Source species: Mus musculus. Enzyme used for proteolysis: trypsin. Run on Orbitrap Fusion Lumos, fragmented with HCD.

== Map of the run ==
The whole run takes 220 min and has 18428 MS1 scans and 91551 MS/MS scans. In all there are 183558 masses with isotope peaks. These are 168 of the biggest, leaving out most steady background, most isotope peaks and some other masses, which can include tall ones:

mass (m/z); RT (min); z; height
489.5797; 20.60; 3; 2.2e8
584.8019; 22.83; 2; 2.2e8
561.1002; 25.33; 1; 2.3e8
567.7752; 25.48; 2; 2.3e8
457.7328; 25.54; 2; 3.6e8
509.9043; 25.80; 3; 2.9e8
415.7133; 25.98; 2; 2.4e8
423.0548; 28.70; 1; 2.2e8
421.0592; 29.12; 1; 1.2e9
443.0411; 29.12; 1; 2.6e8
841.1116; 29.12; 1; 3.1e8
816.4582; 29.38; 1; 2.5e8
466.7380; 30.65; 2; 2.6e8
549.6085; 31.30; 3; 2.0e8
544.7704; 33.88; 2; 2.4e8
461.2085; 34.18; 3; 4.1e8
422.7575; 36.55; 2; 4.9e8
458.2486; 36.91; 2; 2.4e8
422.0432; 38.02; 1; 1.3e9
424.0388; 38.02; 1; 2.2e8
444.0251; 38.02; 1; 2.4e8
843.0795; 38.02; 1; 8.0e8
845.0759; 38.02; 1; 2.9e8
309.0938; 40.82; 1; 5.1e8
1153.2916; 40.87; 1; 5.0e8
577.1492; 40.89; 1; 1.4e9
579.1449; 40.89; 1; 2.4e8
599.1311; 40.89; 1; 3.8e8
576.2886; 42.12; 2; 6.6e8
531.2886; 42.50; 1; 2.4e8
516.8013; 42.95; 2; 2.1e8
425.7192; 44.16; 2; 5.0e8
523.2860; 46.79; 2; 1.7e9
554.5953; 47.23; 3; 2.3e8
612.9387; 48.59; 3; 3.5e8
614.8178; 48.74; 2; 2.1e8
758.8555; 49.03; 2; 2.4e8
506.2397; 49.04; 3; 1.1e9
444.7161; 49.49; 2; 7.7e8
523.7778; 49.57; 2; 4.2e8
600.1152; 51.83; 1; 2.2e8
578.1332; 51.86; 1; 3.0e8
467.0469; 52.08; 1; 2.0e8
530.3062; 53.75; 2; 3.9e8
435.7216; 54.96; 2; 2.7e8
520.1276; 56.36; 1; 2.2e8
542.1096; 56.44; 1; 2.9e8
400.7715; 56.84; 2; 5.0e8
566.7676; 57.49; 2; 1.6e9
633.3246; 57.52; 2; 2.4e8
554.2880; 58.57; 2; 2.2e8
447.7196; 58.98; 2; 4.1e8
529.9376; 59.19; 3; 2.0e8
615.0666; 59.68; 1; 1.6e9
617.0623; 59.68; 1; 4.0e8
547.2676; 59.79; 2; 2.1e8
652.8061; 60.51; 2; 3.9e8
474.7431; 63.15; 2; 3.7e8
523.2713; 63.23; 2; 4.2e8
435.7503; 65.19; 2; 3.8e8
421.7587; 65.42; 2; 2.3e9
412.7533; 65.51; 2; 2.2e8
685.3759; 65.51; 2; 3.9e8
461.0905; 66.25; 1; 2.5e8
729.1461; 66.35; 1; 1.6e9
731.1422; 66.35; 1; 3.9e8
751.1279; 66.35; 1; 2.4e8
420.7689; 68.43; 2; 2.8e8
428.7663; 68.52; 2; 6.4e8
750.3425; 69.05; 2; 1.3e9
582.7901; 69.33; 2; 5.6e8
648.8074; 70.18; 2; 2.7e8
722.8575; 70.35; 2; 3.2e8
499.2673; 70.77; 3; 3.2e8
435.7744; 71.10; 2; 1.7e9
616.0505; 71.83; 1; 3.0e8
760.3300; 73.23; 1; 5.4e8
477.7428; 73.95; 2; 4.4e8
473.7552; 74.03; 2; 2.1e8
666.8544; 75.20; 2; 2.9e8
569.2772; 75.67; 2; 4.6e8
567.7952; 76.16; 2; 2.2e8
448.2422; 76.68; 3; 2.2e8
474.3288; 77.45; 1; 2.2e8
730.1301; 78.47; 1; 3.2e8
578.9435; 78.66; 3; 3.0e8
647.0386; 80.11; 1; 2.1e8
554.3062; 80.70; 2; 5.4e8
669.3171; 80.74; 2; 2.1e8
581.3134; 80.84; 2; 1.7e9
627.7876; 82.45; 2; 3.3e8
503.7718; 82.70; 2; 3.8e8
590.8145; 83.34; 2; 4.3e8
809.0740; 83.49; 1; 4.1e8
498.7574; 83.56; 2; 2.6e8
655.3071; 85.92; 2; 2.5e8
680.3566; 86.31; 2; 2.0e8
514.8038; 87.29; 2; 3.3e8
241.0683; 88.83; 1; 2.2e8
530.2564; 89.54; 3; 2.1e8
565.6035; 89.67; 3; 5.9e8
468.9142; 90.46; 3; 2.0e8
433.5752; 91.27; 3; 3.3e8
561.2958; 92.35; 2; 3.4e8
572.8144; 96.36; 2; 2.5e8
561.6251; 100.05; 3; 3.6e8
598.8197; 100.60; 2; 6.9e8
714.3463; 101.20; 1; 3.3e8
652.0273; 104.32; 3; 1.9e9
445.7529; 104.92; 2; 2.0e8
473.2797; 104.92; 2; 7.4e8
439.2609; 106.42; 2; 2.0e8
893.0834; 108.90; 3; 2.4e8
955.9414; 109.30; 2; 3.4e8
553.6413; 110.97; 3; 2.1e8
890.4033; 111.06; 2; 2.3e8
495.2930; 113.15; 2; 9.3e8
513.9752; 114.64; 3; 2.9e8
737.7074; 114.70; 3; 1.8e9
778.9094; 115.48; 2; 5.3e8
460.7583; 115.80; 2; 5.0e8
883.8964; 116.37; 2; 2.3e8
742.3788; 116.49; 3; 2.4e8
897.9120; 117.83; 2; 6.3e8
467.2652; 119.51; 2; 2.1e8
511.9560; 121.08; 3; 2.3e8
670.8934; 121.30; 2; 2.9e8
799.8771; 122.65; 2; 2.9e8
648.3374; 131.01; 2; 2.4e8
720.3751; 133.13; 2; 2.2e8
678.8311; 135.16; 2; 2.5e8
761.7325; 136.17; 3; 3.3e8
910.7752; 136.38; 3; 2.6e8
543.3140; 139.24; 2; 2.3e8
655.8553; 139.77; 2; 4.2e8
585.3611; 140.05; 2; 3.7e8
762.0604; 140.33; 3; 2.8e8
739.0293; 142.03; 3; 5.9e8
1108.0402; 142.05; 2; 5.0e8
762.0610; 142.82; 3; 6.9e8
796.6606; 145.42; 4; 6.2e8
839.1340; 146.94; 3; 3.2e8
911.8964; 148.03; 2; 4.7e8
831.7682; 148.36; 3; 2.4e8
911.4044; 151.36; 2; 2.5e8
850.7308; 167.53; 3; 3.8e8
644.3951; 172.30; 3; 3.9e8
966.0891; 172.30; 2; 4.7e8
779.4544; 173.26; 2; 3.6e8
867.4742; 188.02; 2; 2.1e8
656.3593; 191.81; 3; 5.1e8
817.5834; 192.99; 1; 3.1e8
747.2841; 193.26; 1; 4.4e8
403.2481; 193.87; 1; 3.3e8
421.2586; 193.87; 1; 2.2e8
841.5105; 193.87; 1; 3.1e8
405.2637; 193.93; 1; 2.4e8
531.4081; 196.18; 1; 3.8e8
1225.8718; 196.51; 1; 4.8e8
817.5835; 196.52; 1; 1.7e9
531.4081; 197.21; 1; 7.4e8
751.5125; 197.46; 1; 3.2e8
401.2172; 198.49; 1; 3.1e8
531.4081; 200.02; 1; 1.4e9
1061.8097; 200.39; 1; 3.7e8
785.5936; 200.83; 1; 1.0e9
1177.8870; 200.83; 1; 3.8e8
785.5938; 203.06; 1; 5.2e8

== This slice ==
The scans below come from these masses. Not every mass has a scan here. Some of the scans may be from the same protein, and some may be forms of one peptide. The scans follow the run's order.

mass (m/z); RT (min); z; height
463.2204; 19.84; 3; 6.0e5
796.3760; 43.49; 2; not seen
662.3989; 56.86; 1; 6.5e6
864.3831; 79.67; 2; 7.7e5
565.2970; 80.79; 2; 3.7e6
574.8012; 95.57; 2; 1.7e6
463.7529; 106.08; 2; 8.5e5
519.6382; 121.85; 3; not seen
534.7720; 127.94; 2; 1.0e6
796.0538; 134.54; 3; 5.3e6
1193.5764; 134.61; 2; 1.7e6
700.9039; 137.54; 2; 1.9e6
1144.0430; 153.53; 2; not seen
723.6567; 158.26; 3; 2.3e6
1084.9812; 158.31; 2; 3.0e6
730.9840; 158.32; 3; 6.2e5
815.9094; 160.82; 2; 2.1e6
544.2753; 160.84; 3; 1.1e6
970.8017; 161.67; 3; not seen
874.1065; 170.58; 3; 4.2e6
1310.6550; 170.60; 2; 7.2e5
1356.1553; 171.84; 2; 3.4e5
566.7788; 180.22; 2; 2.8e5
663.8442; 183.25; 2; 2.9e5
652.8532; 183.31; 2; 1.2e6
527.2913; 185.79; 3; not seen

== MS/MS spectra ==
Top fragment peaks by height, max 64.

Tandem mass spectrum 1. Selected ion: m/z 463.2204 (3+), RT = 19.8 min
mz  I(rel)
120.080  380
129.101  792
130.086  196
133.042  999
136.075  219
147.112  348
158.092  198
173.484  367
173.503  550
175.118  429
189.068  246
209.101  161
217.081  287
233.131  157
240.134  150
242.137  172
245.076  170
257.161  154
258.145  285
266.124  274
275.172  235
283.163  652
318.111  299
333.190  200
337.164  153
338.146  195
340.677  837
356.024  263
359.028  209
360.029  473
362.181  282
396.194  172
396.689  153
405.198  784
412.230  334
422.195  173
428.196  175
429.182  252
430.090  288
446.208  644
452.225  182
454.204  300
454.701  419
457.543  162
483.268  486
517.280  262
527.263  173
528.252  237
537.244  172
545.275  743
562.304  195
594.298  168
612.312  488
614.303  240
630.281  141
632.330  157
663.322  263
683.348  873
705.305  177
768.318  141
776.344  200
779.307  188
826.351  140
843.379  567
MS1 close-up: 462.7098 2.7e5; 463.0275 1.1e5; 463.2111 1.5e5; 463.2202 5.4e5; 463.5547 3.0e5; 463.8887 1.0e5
Potential peptides:
1. KGMEVC[Carbamidomethyl]AEAHQK (0.99)
Source protein: C-C motif chemokine 7 (Ccl7, Q03366)
Ion assignments:
| m/z | ion |
|---|---|
| 129.101 | y1-H2O |
| 130.086 | y1-NH3 |
| 133.042 | C(cam) immonium |
| 147.112 | y1 |
| 242.137 | y4++ |
| 257.161 | y2-H2O |
| 258.145 | y2-NH3 |
| 275.172 | y2 |
| 318.111 | int. GME |
| 337.164 | int. AHQ |
| 338.146 | int. EAH |
| 412.230 | y3 |
| 422.195 | y7++ |
| 428.196 | b4-H2O |
| 429.182 | b4-NH3 |
| 446.208 | b4 |
| 457.543 | precursor-NH3+++ |
| 483.268 | y4 |
| 517.280 | a5 |
| 527.263 | b5-H2O |
| 528.252 | b5-NH3 |
| 545.275 | b5 |
| 594.298 | y5-H2O |
| 612.312 | y5 |
| 630.281 | y11++ |
| 683.348 | y6 |
| 705.305 | b6 |
| 776.344 | b7 |
| 826.351 | y7-NH3 |
| 843.379 | y7 |

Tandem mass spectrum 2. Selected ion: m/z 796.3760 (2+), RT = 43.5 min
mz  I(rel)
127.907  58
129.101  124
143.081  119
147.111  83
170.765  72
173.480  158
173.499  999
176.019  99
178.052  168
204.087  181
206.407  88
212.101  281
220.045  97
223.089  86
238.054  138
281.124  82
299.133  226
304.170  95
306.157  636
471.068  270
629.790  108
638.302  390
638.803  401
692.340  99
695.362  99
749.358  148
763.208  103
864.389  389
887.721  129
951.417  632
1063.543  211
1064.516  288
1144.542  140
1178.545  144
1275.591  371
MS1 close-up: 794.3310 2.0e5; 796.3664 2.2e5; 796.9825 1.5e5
Potential peptides:
1. AASSPNLSN[Deamidated]GETESVK (0.99)
Source protein: Mitogen-activated protein kinase kinase kinase kinase 4 (Map4k4, P97820)
Ion assignments:
| m/z | ion |
|---|---|
| 129.101 | y1-H2O |
| 143.081 | b2 |
| 147.111 | y1 |
| 212.101 | b3-H2O |
| 299.133 | b4-H2O |
| 629.790 | y12-NH3++ |
| 638.302 | y12++ |
| 638.803 | y12++ 13C |
| 692.340 | y6 |
| 749.358 | y7 |
| 864.389 | y8 |
| 951.417 | y9 |
| 1178.545 | y11 |
| 1275.591 | y12 |

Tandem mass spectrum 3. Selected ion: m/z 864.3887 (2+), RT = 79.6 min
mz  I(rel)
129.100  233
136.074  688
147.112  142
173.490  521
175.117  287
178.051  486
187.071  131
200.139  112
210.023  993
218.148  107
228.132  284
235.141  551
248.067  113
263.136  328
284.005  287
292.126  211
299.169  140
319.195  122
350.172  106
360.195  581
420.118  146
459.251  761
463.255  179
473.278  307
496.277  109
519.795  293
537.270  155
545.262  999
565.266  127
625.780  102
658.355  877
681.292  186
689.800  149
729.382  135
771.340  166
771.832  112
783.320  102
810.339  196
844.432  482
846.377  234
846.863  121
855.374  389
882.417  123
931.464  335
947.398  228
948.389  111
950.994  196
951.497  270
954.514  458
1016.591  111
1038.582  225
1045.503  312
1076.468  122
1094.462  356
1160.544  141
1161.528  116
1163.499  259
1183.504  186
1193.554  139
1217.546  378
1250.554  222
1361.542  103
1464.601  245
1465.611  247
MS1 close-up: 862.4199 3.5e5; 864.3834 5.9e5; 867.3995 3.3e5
Potential peptides:
1. VYSC[Carbamidomethyl]GDNSWGQLGQR at M+1 (0.99)
Source protein: E3 ISG15--protein ligase Herc6 (Herc6, F2Z461)
Ion assignments:
| m/z | ion |
|---|---|
| 136.074 | Y immonium |
| 175.117 | y1 |
| 235.141 | a2 |
| 263.136 | b2 |
| 299.169 | int. GQL |
| 360.195 | y3 |
| 473.278 | y4 |
| 658.355 | y6 |
| 844.432 | y7 |
| 931.464 | y8 |
| 1045.503 | y9 |
| 1217.546 | y11 |
| 1464.601 | y13 |
| 1465.611 | y13 13C |

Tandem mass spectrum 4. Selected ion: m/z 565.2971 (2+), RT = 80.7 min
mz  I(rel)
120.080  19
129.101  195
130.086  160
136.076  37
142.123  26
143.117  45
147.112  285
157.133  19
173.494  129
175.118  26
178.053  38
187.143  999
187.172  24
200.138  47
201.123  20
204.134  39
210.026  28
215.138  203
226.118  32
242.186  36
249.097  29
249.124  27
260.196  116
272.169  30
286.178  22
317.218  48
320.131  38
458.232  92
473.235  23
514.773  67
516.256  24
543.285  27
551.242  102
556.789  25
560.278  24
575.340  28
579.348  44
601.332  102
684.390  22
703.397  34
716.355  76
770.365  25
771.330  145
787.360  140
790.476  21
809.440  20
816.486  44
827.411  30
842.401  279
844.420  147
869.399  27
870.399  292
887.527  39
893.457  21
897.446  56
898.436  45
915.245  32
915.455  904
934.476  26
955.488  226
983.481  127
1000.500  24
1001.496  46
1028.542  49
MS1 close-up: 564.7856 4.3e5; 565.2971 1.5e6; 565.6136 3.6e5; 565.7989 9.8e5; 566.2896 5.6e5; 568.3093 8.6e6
Potential peptides:
1. TIAQDYGVLK + a sodium ion in place of a proton (+21.982 Da) (site open) (0.90)
Source protein: Peroxiredoxin-1 (Prdx1, P35700)
Ion assignments:
| m/z | ion |
|---|---|
| 129.101 | y1-H2O |
| 130.086 | y1-NH3 |
| 136.076 | Y immonium |
| 147.112 | y1 |
| 187.143 | a2 |
| 215.138 | b2 |
| 242.186 | y2-H2O |
| 260.196 | y2 |
| 286.178 | b3 |
| 458.232 | y8++ |
| 514.773 | y9++ |
| 551.242 | b5 |
| 556.789 | precursor-NH3++ |
| 579.348 | y5 |
| 716.355 | y6 |
| 771.330 | b7 |
| 842.401 | a8 |
| 844.420 | y7 |
| 870.399 | b8 |
| 897.446 | y8-H2O |
| 898.436 | y8-NH3 |
| 915.455 | y8 |
| 955.488 | a9 |
| 983.481 | b9 |
| 1028.542 | y9 |

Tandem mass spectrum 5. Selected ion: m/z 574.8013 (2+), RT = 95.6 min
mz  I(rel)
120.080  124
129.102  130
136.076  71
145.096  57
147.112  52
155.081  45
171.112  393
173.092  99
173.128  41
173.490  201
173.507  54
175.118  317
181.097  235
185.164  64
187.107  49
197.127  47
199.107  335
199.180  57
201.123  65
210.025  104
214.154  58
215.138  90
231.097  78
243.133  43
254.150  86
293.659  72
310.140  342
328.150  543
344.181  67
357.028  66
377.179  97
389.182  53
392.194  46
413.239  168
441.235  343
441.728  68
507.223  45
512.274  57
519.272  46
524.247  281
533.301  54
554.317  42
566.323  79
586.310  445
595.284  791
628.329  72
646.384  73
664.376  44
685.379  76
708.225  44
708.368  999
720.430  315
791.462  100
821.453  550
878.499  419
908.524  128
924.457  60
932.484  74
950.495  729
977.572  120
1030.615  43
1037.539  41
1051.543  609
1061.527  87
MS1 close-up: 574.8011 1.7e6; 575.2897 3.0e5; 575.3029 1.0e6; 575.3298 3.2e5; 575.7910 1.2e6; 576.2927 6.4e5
Potential peptides:
1. PTEIIAFSDR (0.99)
Source protein: Peroxiredoxin-1 (Prdx1, P35700)
Ion assignments:
| m/z | ion |
|---|---|
| 120.080 | F immonium |
| 171.112 | a2 |
| 175.118 | y1 |
| 181.097 | b2-H2O |
| 199.107 | b2 |
| 215.138 | int. EI-CO |
| 231.097 | int. TE |
| 243.133 | int. EI |
| 310.140 | b3-H2O |
| 328.150 | b3 |
| 344.181 | int. TEI |
| 377.179 | y3 |
| 413.239 | a4 |
| 441.235 | b4 |
| 507.223 | y4-NH3 |
| 524.247 | y4 |
| 554.317 | b5 |
| 595.284 | y5 |
| 708.368 | y6 |
| 821.453 | y7 |
| 932.484 | y8-H2O |
| 950.495 | y8 |
| 1051.543 | y9 |

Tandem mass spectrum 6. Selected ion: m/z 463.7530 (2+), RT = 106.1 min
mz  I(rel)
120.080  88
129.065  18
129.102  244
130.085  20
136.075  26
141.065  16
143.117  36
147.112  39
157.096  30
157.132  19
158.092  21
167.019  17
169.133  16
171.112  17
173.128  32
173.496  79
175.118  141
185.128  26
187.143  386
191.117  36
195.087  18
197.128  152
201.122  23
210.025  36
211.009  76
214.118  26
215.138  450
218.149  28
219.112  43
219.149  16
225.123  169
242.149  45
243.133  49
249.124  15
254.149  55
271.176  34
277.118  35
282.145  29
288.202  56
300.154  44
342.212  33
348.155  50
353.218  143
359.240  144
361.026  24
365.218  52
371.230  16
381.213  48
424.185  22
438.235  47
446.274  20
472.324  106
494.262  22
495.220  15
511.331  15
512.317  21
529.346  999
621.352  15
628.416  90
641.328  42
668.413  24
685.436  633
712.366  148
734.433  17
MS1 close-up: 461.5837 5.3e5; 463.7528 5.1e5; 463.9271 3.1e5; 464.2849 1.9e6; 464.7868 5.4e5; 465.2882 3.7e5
Potential peptides:
1. TLAFEFAK (0.99)
Source protein: E3 ISG15--protein ligase Herc6 (Herc6, F2Z461)
Ion assignments:
| m/z | ion |
|---|---|
| 120.080 | F immonium |
| 129.102 | y1-H2O |
| 130.085 | y1-NH3 |
| 147.112 | y1 |
| 187.143 | a2 |
| 197.128 | b2-H2O |
| 201.122 | y2-NH3 |
| 215.138 | b2 |
| 218.149 | y2 |
| 348.155 | int. AFE |
| 365.218 | y3 |
| 424.185 | int. FEF |
| 494.262 | y4 |
| 495.220 | int. AFEF |
| 641.328 | y5 |
| 712.366 | y6 |
Looks chimeric with: ELGVGLALR [z=2] - y1 175.118, b2 243.133, y2 288.202, b3 300.154, y3 359.240, y4 472.324, y5 529.346, y6 628.416, y7 685.436

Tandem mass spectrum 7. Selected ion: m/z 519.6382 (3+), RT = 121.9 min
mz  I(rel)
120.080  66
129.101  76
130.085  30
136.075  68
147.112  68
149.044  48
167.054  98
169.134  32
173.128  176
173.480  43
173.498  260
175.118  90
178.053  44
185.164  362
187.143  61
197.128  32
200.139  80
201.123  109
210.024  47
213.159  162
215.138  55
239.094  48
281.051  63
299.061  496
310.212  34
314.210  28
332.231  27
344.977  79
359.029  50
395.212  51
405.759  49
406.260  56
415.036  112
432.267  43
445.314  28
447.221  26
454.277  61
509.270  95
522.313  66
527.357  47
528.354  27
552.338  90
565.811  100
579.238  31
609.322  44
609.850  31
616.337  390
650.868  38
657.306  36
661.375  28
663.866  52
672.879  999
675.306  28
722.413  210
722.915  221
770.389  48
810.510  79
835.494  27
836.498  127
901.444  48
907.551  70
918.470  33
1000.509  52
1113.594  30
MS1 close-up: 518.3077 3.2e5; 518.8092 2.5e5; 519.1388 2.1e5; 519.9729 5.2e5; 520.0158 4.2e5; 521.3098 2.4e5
Potential peptides:
1. IVITIVEEVETRR (0.99)
Source protein: Plectin (Plec, Q9QXS1)
Ion assignments:
| m/z | ion |
|---|---|
| 175.118 | y1 |
| 185.164 | a2 |
| 187.143 | int. IT-CO |
| 197.128 | int. IT-H2O |
| 213.159 | b2 |
| 215.138 | int. IT |
| 395.212 | y6++ |
| 432.267 | y3 |
| 509.270 | y8++ |
| 565.811 | y9++ |
| 616.337 | y10++ |
| 663.866 | y11-H2O++ |
| 672.879 | y11++ |
| 722.413 | y12++ |
| 722.915 | y12++ 13C |
| 901.444 | y7-NH3 |
| 918.470 | y7 |
| 1000.509 | y8-NH3 |
| 1113.594 | y9-NH3 |

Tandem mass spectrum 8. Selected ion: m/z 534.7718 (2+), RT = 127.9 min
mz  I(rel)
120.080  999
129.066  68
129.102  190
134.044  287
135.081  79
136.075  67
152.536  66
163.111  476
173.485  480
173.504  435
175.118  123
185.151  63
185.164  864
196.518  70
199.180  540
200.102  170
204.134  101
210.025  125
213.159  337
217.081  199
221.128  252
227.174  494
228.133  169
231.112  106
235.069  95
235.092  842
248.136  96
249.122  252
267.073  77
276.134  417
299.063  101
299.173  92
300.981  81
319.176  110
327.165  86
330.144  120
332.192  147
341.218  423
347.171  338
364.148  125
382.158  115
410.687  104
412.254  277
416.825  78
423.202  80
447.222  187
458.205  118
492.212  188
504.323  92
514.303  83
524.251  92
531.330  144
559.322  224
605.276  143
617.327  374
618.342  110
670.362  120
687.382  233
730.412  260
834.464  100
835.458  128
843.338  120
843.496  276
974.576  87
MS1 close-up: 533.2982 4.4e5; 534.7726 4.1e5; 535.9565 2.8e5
Potential peptides:
1. LVQAFQFTD (0.99)
Source protein: Peroxiredoxin-1 (Prdx1, P35700)
Ion assignments:
| m/z | ion |
|---|---|
| 120.080 | F immonium |
| 134.044 | y1 |
| 185.164 | a2 |
| 213.159 | b2 |
| 217.081 | y2-H2O |
| 235.092 | y2 |
| 299.173 | int. VQA |
| 341.218 | b3 |
| 347.171 | int. QAF |
| 364.148 | y3-H2O |
| 382.158 | y3 |
| 412.254 | b4 |
| 423.202 | int. FQF |
| 492.212 | y4-H2O |
| 524.251 | int. FQFT |
| 531.330 | a5 |
| 559.322 | b5 |
| 687.382 | b6 |

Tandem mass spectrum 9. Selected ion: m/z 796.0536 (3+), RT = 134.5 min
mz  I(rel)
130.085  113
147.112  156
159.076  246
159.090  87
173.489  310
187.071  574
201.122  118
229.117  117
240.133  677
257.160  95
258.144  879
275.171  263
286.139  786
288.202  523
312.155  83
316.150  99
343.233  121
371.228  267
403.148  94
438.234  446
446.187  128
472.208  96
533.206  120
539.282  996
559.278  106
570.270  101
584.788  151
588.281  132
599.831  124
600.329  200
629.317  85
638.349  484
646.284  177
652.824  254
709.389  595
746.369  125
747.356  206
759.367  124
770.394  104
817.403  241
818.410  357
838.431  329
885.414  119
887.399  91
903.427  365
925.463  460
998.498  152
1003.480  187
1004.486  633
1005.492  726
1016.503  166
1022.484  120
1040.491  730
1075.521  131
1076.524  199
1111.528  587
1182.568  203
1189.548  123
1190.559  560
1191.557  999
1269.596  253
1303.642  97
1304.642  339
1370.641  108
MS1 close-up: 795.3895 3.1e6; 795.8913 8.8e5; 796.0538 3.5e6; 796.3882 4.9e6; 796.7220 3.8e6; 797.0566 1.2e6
Potential peptides:
1. GSLLGC[Carbamidomethyl]SIDITSAADSEAVTYQK (0.99)
Source protein: Calpain-2 catalytic subunit (Capn2, O08529)
Ion assignments:
| m/z | ion |
|---|---|
| 130.085 | y1-NH3 |
| 147.112 | y1 |
| 159.076 | int. SA |
| 187.071 | int. AD |
| 201.122 | int. SL |
| 229.117 | int. ID |
| 240.133 | b3-H2O |
| 257.160 | y2-H2O |
| 258.144 | b3 |
| 275.171 | y2 |
| 316.150 | int. SID |
| 343.233 | a4 |
| 371.228 | b4 |
| 403.148 | int. ADSE |
| 438.234 | y3 |
| 539.282 | y4 |
| 570.270 | b6-H2O |
| 588.281 | b6 |
| 638.349 | y5 |
| 709.389 | y6 |
| 770.394 | b8-H2O |
| 838.431 | y7 |
| 885.414 | b9-H2O |
| 903.427 | b9 |
| 925.463 | y8 |
| 998.498 | b10-H2O |
| 1016.503 | b10 |
| 1022.484 | y9-H2O |
| 1040.491 | y9 |
| 1111.528 | y10 |
| 1182.568 | y11 |
| 1269.596 | y12 |
| 1370.641 | y13 |

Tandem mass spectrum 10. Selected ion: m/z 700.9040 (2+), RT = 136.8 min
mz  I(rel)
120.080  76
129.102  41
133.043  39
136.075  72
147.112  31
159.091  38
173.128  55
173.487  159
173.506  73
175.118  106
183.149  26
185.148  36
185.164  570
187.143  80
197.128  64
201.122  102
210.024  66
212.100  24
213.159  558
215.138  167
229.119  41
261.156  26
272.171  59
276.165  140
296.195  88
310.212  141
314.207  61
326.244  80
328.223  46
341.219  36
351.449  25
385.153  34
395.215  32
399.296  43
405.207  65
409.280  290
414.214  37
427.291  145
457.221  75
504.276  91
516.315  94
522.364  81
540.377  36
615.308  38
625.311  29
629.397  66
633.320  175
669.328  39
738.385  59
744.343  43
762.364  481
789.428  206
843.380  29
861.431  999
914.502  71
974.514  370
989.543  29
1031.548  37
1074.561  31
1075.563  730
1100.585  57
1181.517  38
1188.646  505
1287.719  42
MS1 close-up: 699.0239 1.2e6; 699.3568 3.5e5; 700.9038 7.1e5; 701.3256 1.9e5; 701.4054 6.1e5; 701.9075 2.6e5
Compared with scan 7, the neutral mass is about 156.10 Da lighter. Recurring here: scan 7's b2 and y1. Shifted by that mass: scan 7's y3 to 276.165 (y2 here), y7 to 762.364 (y6 here).
Potential peptides:
1. IVITIVEEVETR (0.99)
Source protein: Plectin (Plec, Q9QXS1)
Ion assignments:
| m/z | ion |
|---|---|
| 175.118 | y1 |
| 185.164 | a2 |
| 187.143 | int. IT-CO |
| 197.128 | int. IT-H2O |
| 201.122 | int. VE-CO |
| 213.159 | b2 |
| 215.138 | int. IT |
| 229.119 | int. VE |
| 276.165 | y2 |
| 296.195 | int. VIT-H2O |
| 310.212 | int. ITI-H2O |
| 314.207 | int. VIT |
| 326.244 | b3 |
| 328.223 | int. ITI |
| 399.296 | a4 |
| 405.207 | y3 |
| 409.280 | b4-H2O |
| 427.291 | b4 |
| 504.276 | y4 |
| 522.364 | b5-H2O |
| 540.377 | b5 |
| 615.308 | y5-H2O |
| 633.320 | y5 |
| 744.343 | y6-H2O |
| 762.364 | y6 |
| 861.431 | y7 |
| 974.514 | y8 |
| 1075.563 | y9 |
| 1188.646 | y10 |
| 1287.719 | y11 |

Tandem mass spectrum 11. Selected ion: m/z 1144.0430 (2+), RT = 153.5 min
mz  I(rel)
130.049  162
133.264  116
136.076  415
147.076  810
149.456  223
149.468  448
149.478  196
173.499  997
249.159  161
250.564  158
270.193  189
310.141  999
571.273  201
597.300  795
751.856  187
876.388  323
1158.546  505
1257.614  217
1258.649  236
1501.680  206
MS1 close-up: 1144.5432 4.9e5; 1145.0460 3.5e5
Potential peptides:
1. RIPDDPDYSVVEDYSLLYQ (0.90)
Source protein: Proline-serine-threonine phosphatase-interacting protein 2 (Pstpip2, Q99M15)
Ion assignments:
| m/z | ion |
|---|---|
| 130.049 | y1-NH3 |
| 136.076 | Y immonium |
| 147.076 | y1 |
| 270.193 | b2 |
| 310.141 | y2 |
| 597.300 | b5 |
| 876.388 | b15++ |
| 1158.546 | b10 |
| 1257.614 | b11 |
| 1501.680 | b13 |

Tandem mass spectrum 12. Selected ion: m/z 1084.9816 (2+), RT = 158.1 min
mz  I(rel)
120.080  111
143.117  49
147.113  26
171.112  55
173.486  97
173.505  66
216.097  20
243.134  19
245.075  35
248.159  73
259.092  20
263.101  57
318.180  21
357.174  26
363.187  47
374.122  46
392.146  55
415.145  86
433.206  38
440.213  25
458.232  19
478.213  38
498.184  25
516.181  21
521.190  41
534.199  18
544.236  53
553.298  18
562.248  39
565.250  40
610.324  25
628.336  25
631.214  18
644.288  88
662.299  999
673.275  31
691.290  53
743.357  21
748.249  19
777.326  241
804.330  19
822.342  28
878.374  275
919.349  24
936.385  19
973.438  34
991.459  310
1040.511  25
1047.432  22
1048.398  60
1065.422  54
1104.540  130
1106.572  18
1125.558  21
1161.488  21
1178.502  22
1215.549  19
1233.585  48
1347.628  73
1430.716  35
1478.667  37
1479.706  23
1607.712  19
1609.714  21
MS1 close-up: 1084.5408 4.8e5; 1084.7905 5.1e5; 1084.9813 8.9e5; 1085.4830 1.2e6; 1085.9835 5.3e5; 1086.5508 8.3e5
Potential peptides:
1. GLFDEEMNEILTDPSDDTK (0.99)
Source protein: Plectin (Plec, Q9QXS1)
Ion assignments:
| m/z | ion |
|---|---|
| 120.080 | F immonium |
| 143.117 | a2 |
| 147.113 | y1 |
| 171.112 | b2 |
| 243.134 | int. EI |
| 245.075 | int. DE |
| 248.159 | y2 |
| 259.092 | int. EE |
| 263.101 | int. FD |
| 318.180 | b3 |
| 357.174 | int. NEI |
| 363.187 | y3 |
| 374.122 | int. DEE |
| 392.146 | int. FDE |
| 415.145 | int. DPSD |
| 433.206 | b4 |
| 478.213 | y4 |
| 521.190 | int. FDEE |
| 544.236 | b5-H2O |
| 562.248 | b5 |
| 565.250 | y5 |
| 644.288 | y6-H2O |
| 662.299 | y6 |
| 673.275 | b6-H2O |
| 691.290 | b6 |
| 777.326 | y7 |
| 804.330 | b7-H2O |
| 822.342 | b7 |
| 878.374 | y8 |
| 919.349 | b8-NH3 |
| 936.385 | b8 |
| 973.438 | y9-H2O |
| 991.459 | y9 |
| 1048.398 | b9-NH3 |
| 1065.422 | b9 |
| 1104.540 | y10 |
| 1161.488 | b10-NH3 |
| 1178.502 | b10 |
| 1233.585 | y11 |
| 1347.628 | y12 |
| 1478.667 | y13 |
| 1607.712 | y14 |

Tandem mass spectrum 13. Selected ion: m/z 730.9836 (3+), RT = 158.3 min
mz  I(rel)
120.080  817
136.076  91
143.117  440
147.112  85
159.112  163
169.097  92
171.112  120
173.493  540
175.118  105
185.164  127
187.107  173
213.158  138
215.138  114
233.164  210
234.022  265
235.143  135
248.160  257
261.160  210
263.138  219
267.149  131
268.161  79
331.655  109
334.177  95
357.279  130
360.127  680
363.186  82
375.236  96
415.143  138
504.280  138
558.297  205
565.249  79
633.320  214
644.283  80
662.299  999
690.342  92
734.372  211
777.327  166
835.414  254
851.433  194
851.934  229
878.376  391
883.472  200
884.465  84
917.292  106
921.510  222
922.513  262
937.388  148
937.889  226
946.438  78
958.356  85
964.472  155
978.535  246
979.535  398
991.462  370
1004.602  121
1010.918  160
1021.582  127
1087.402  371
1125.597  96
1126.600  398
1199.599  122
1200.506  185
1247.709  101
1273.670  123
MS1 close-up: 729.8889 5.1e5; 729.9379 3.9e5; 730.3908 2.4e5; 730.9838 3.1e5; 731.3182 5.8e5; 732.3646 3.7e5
Compared with scan 12, this peptide measures about 21.98 Da heavier. The peaks in common include that scan's y1, y2, y3, y5, y6, y7, y8 and y9. Moved by the same mass: that scan's b8 to 958.356, b9 to 1087.402, b10 to 1200.506.
Potential peptides:
1. GLFDEEMNEILTDPSDDTK, carrying a sodium ion in place of a proton (+21.982 Da) at an undetermined site (0.90)
Source protein: Plectin (Plec, Q9QXS1)
Ion assignments:
| m/z | ion |
|---|---|
| 120.080 | F immonium |
| 143.117 | a2 |
| 147.112 | y1 |
| 171.112 | b2 |
| 248.160 | y2 |
| 331.655 | y6++ |
| 363.186 | y3 |
| 415.143 | int. DPSD |
| 565.249 | y5 |
| 644.283 | y6-H2O |
| 662.299 | y6 |
| 777.327 | y7 |
| 878.376 | y8 |
| 937.388 | y16++ |
| 937.889 | y16++ 13C |
| 958.356 | b8 |
| 991.462 | y9 |
| 1010.918 | y17++ |
| 1087.402 | b9 |
| 1200.506 | b10 |

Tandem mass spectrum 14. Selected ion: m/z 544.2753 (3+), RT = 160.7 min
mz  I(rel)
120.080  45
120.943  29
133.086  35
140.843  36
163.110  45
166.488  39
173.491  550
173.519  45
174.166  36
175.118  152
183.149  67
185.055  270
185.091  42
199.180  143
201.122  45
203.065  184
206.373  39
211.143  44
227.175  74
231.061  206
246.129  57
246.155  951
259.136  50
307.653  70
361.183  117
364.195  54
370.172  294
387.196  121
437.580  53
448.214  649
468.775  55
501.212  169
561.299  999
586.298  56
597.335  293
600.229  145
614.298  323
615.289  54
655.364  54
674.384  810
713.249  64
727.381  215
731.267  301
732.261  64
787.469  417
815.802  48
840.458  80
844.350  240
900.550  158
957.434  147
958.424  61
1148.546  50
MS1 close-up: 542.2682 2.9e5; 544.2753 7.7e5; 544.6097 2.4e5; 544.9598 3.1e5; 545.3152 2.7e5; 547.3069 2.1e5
Potential peptides:
1. DDPSGQMLLLLSDAR (0.99)
Source protein: Plectin (Plec, Q9QXS1)
Ion assignments:
| m/z | ion |
|---|---|
| 175.118 | y1 |
| 185.091 | int. PS |
| 199.180 | int. LL-CO |
| 201.122 | int. LS |
| 203.065 | a2 |
| 227.175 | int. LL |
| 231.061 | b2 |
| 246.155 | y2 |
| 361.183 | y3 |
| 370.172 | int. PSGQ |
| 448.214 | y4 |
| 501.212 | int. PSGQM |
| 561.299 | y5 |
| 600.229 | b6 |
| 614.298 | int. PSGQML |
| 674.384 | y6 |
| 713.249 | b7-H2O |
| 731.267 | b7 |
| 787.469 | y7 |
| 844.350 | b8 |
| 900.550 | y8 |
| 957.434 | b9 |

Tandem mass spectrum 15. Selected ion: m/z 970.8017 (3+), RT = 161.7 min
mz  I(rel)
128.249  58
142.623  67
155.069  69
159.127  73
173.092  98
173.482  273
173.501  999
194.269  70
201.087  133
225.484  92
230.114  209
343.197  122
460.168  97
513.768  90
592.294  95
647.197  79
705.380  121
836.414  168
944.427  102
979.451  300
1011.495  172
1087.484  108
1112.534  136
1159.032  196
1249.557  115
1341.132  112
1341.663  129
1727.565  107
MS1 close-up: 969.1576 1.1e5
Potential peptides:
1. TQLASWSDPTEETGPVAGILDTETLEK and a sodium ion in place of a proton (+21.982 Da), position not fixed by the fragments (0.40)
Source protein: Plectin (Plec, Q9QXS1), if the peptide is right
Ion assignments:
| m/z | ion |
|---|---|
| 230.114 | b2 |
| 343.197 | b3 |
| 1011.495 | y19++ |
| 1087.484 | b10 |
| 1112.534 | y21++ |
| 1341.132 | y25++ |

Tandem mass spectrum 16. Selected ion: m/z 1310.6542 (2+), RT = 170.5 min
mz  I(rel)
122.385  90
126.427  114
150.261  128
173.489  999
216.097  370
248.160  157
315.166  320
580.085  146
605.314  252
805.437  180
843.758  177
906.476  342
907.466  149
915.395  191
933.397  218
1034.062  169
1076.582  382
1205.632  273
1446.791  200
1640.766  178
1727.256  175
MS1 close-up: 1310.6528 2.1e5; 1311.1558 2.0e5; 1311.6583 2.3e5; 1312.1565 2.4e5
Potential peptides:
1. SQVMDEATALQLQEGLTSIEEVTK (0.90)
Source protein: Plectin (Plec, Q9QXS1)
Ion assignments:
| m/z | ion |
|---|---|
| 216.097 | b2 |
| 248.160 | y2 |
| 315.166 | b3 |
| 605.314 | y5 |
| 906.476 | y8 |
| 915.395 | b9-H2O |
| 933.397 | b9 |
| 1076.582 | y10 |
| 1205.632 | y11 |

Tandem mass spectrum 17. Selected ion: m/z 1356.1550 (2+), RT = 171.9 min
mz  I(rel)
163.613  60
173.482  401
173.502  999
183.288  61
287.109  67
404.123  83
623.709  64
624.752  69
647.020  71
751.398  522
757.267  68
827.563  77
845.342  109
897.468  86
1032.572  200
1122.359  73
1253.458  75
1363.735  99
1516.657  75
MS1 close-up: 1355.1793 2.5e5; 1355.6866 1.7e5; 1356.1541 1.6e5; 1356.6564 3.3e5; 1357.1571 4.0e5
Potential peptides:
1. NEC[Carbamidomethyl]LEAGALFQDPSFPALPSSLGYK (0.60)
Source protein: Calpain-2 catalytic subunit (Capn2, O08529), if the peptide is right
Ion assignments:
| m/z | ion |
|---|---|
| 404.123 | b3 |
| 751.398 | y7 |
| 845.342 | b8 |
| 1032.572 | y10 |
| 1363.735 | y13 |

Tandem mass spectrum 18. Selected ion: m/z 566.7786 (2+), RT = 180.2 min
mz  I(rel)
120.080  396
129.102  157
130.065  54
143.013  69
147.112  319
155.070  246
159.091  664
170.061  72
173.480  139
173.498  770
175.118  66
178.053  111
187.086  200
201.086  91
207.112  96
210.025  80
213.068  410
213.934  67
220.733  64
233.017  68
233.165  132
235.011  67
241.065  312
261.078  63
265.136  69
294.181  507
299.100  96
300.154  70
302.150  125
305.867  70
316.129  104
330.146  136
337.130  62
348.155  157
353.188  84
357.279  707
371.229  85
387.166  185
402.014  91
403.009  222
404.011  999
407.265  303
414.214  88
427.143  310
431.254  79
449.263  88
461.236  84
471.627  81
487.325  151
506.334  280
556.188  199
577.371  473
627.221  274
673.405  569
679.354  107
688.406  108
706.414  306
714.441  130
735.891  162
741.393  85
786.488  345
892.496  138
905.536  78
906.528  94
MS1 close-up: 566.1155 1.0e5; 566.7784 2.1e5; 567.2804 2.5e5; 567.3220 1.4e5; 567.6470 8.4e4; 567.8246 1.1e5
Potential peptides:
1. C[Pyro-carbamidomethyl]PWEAVIFK (0.75)
Source protein: C-C motif chemokine 7 (Ccl7, Q03366), if the peptide is right
Ion assignments:
| m/z | ion |
|---|---|
| 120.080 | F immonium |
| 129.102 | y1-H2O |
| 147.112 | y1 |
| 159.091 | W immonium |
| 213.068 | a2 |
| 241.065 | b2 |
| 294.181 | y2 |
| 300.154 | int. EAV |
| 387.166 | int. WEA |
| 407.265 | y3 |
| 427.143 | b3 |
| 506.334 | y4 |
| 556.188 | b4 |
| 577.371 | y5 |
| 627.221 | b5 |
| 688.406 | y6-H2O |
| 706.414 | y6 |
| 892.496 | y7 |

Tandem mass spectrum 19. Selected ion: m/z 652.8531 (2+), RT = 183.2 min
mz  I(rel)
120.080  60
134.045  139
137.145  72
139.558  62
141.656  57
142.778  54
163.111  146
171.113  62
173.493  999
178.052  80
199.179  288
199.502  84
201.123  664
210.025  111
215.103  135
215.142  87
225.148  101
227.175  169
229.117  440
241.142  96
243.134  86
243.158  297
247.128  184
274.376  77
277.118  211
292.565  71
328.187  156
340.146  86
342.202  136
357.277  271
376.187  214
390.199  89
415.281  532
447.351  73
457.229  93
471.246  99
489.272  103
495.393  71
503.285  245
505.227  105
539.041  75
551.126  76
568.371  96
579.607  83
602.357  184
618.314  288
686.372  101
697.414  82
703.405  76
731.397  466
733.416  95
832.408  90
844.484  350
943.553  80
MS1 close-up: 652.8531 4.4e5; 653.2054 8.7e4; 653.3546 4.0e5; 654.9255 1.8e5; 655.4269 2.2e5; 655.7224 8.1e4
Potential peptides:
1. LIFEVELVDID (0.99)
Source protein: Peptidyl-prolyl cis-trans isomerase FKBP3 (Fkbp3, Q62446)
Ion assignments:
| m/z | ion |
|---|---|
| 120.080 | F immonium |
| 134.045 | y1 |
| 199.179 | a2 |
| 227.175 | b2 |
| 229.117 | y2-H2O |
| 247.128 | y2 |
| 328.187 | int. LVD |
| 342.202 | int. VEL |
| 376.187 | int. FEV |
| 390.199 | int. IFE |
| 457.229 | int. ELVD |
| 471.246 | int. EVEL |
| 489.272 | int. IFEV |
| 503.285 | b4 |
| 505.227 | int. FEVE |
| 602.357 | b5 |
| 703.405 | a6 |
| 731.397 | b6 |
| 844.484 | b7 |
| 943.553 | b8 |

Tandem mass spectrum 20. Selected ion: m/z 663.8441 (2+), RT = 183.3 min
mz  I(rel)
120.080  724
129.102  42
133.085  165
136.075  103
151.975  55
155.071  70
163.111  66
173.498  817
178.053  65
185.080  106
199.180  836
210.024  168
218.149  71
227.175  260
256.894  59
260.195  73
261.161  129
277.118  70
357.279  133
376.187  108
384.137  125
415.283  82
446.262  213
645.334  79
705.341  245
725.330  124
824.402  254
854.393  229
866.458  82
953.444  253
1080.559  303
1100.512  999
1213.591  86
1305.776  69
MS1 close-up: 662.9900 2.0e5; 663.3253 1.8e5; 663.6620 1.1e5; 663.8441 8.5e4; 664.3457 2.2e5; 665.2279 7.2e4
Potential peptides:
1. LIFEVELVDID with a sodium ion in place of a proton (+21.982 Da) (unlocalised) (0.90)
Source protein: Peptidyl-prolyl cis-trans isomerase FKBP3 (Fkbp3, Q62446)
Ion assignments:
| m/z | ion |
|---|---|
| 120.080 | F immonium |
| 199.180 | a2 |
| 227.175 | b2 |
| 261.161 | int. IF |
| 277.118 | int. FE |
| 376.187 | int. FEV |
| 384.137 | y3 |
| 725.330 | y6 |
| 824.402 | y7 |
| 953.444 | y8 |
| 1080.559 | b9 |
| 1100.512 | y9 |
| 1213.591 | y10 |

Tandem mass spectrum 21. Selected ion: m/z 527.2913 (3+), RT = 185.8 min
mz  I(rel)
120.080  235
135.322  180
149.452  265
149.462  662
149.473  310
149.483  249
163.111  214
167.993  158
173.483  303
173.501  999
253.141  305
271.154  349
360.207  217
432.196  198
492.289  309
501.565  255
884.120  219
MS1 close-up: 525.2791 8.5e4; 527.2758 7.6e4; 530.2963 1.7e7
Potential peptides: unknown

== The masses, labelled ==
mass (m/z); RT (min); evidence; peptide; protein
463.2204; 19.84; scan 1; KGMEVC[Carbamidomethyl]AEAHQK; Ccl7
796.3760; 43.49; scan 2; AASSPNLSN[Deamidated]GETESVK; Map4k4
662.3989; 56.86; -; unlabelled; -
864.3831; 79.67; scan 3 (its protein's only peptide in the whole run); VYSC[Carbamidomethyl]GDNSWGQLGQR at M+1; Herc6 (rests on one peptide)
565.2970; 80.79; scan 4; TIAQDYGVLK plus a sodium ion in place of a proton (+21.982 Da), site not determined; Prdx1
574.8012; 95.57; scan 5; PTEIIAFSDR; Prdx1
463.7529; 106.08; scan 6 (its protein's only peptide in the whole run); TLAFEFAK; Herc6 (rests on one peptide)
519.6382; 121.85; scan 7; IVITIVEEVETRR; Plec
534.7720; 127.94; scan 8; LVQAFQFTD; Prdx1
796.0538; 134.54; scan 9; GSLLGC[Carbamidomethyl]SIDITSAADSEAVTYQK; Capn2
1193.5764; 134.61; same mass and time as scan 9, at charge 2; GSLLGC[Carbamidomethyl]SIDITSAADSEAVTYQK; Capn2
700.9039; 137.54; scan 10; IVITIVEEVETR; Plec
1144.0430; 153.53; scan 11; RIPDDPDYSVVEDYSLLYQ; Pstpip2
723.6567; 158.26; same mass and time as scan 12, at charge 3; GLFDEEMNEILTDPSDDTK; Plec
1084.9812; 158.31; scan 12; GLFDEEMNEILTDPSDDTK; Plec
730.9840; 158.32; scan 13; GLFDEEMNEILTDPSDDTK + a sodium ion in place of a proton (+21.982 Da) (site open); Plec
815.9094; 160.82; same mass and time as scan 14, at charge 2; DDPSGQMLLLLSDAR; Plec
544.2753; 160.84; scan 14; DDPSGQMLLLLSDAR; Plec
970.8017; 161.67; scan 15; TQLASWSDPTEETGPVAGILDTETLEK + a sodium ion in place of a proton (+21.982 Da) (site open) (only a guess); Plec, if the peptide is right
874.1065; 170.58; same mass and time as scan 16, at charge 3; SQVMDEATALQLQEGLTSIEEVTK; Plec
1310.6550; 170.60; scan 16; SQVMDEATALQLQEGLTSIEEVTK; Plec
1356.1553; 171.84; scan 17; NEC[Carbamidomethyl]LEAGALFQDPSFPALPSSLGYK (uncertain); Capn2, if the peptide is right
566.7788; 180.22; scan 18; C[Pyro-carbamidomethyl]PWEAVIFK (uncertain); Ccl7, if the peptide is right
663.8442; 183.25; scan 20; LIFEVELVDID, carrying a sodium ion in place of a proton (+21.982 Da) at an undetermined site; Fkbp3
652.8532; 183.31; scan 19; LIFEVELVDID; Fkbp3
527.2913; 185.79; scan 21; unlabelled; -

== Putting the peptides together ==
- Scans 3 and 6: 2 peptides of E3 ISG15--protein ligase Herc6 (Herc6, F2Z461). These scans cover residues 43-57 and 499-506 of its 1003 residues.
- Scans 4, 5 and 8: 3 peptides of Peroxiredoxin-1 (Prdx1, P35700). These scans cover residues 53-62, 111-120 and 159-167 of its 199 residues.
- Scans 7, 10, 12, 13, 14 and 16: 5 peptides of Plectin (Plec, Q9QXS1). These scans cover residues 3431-3443, 4011-4025, 4044-4067 and 4214-4232 of its 4691 residues. Scan 15 may belong here too.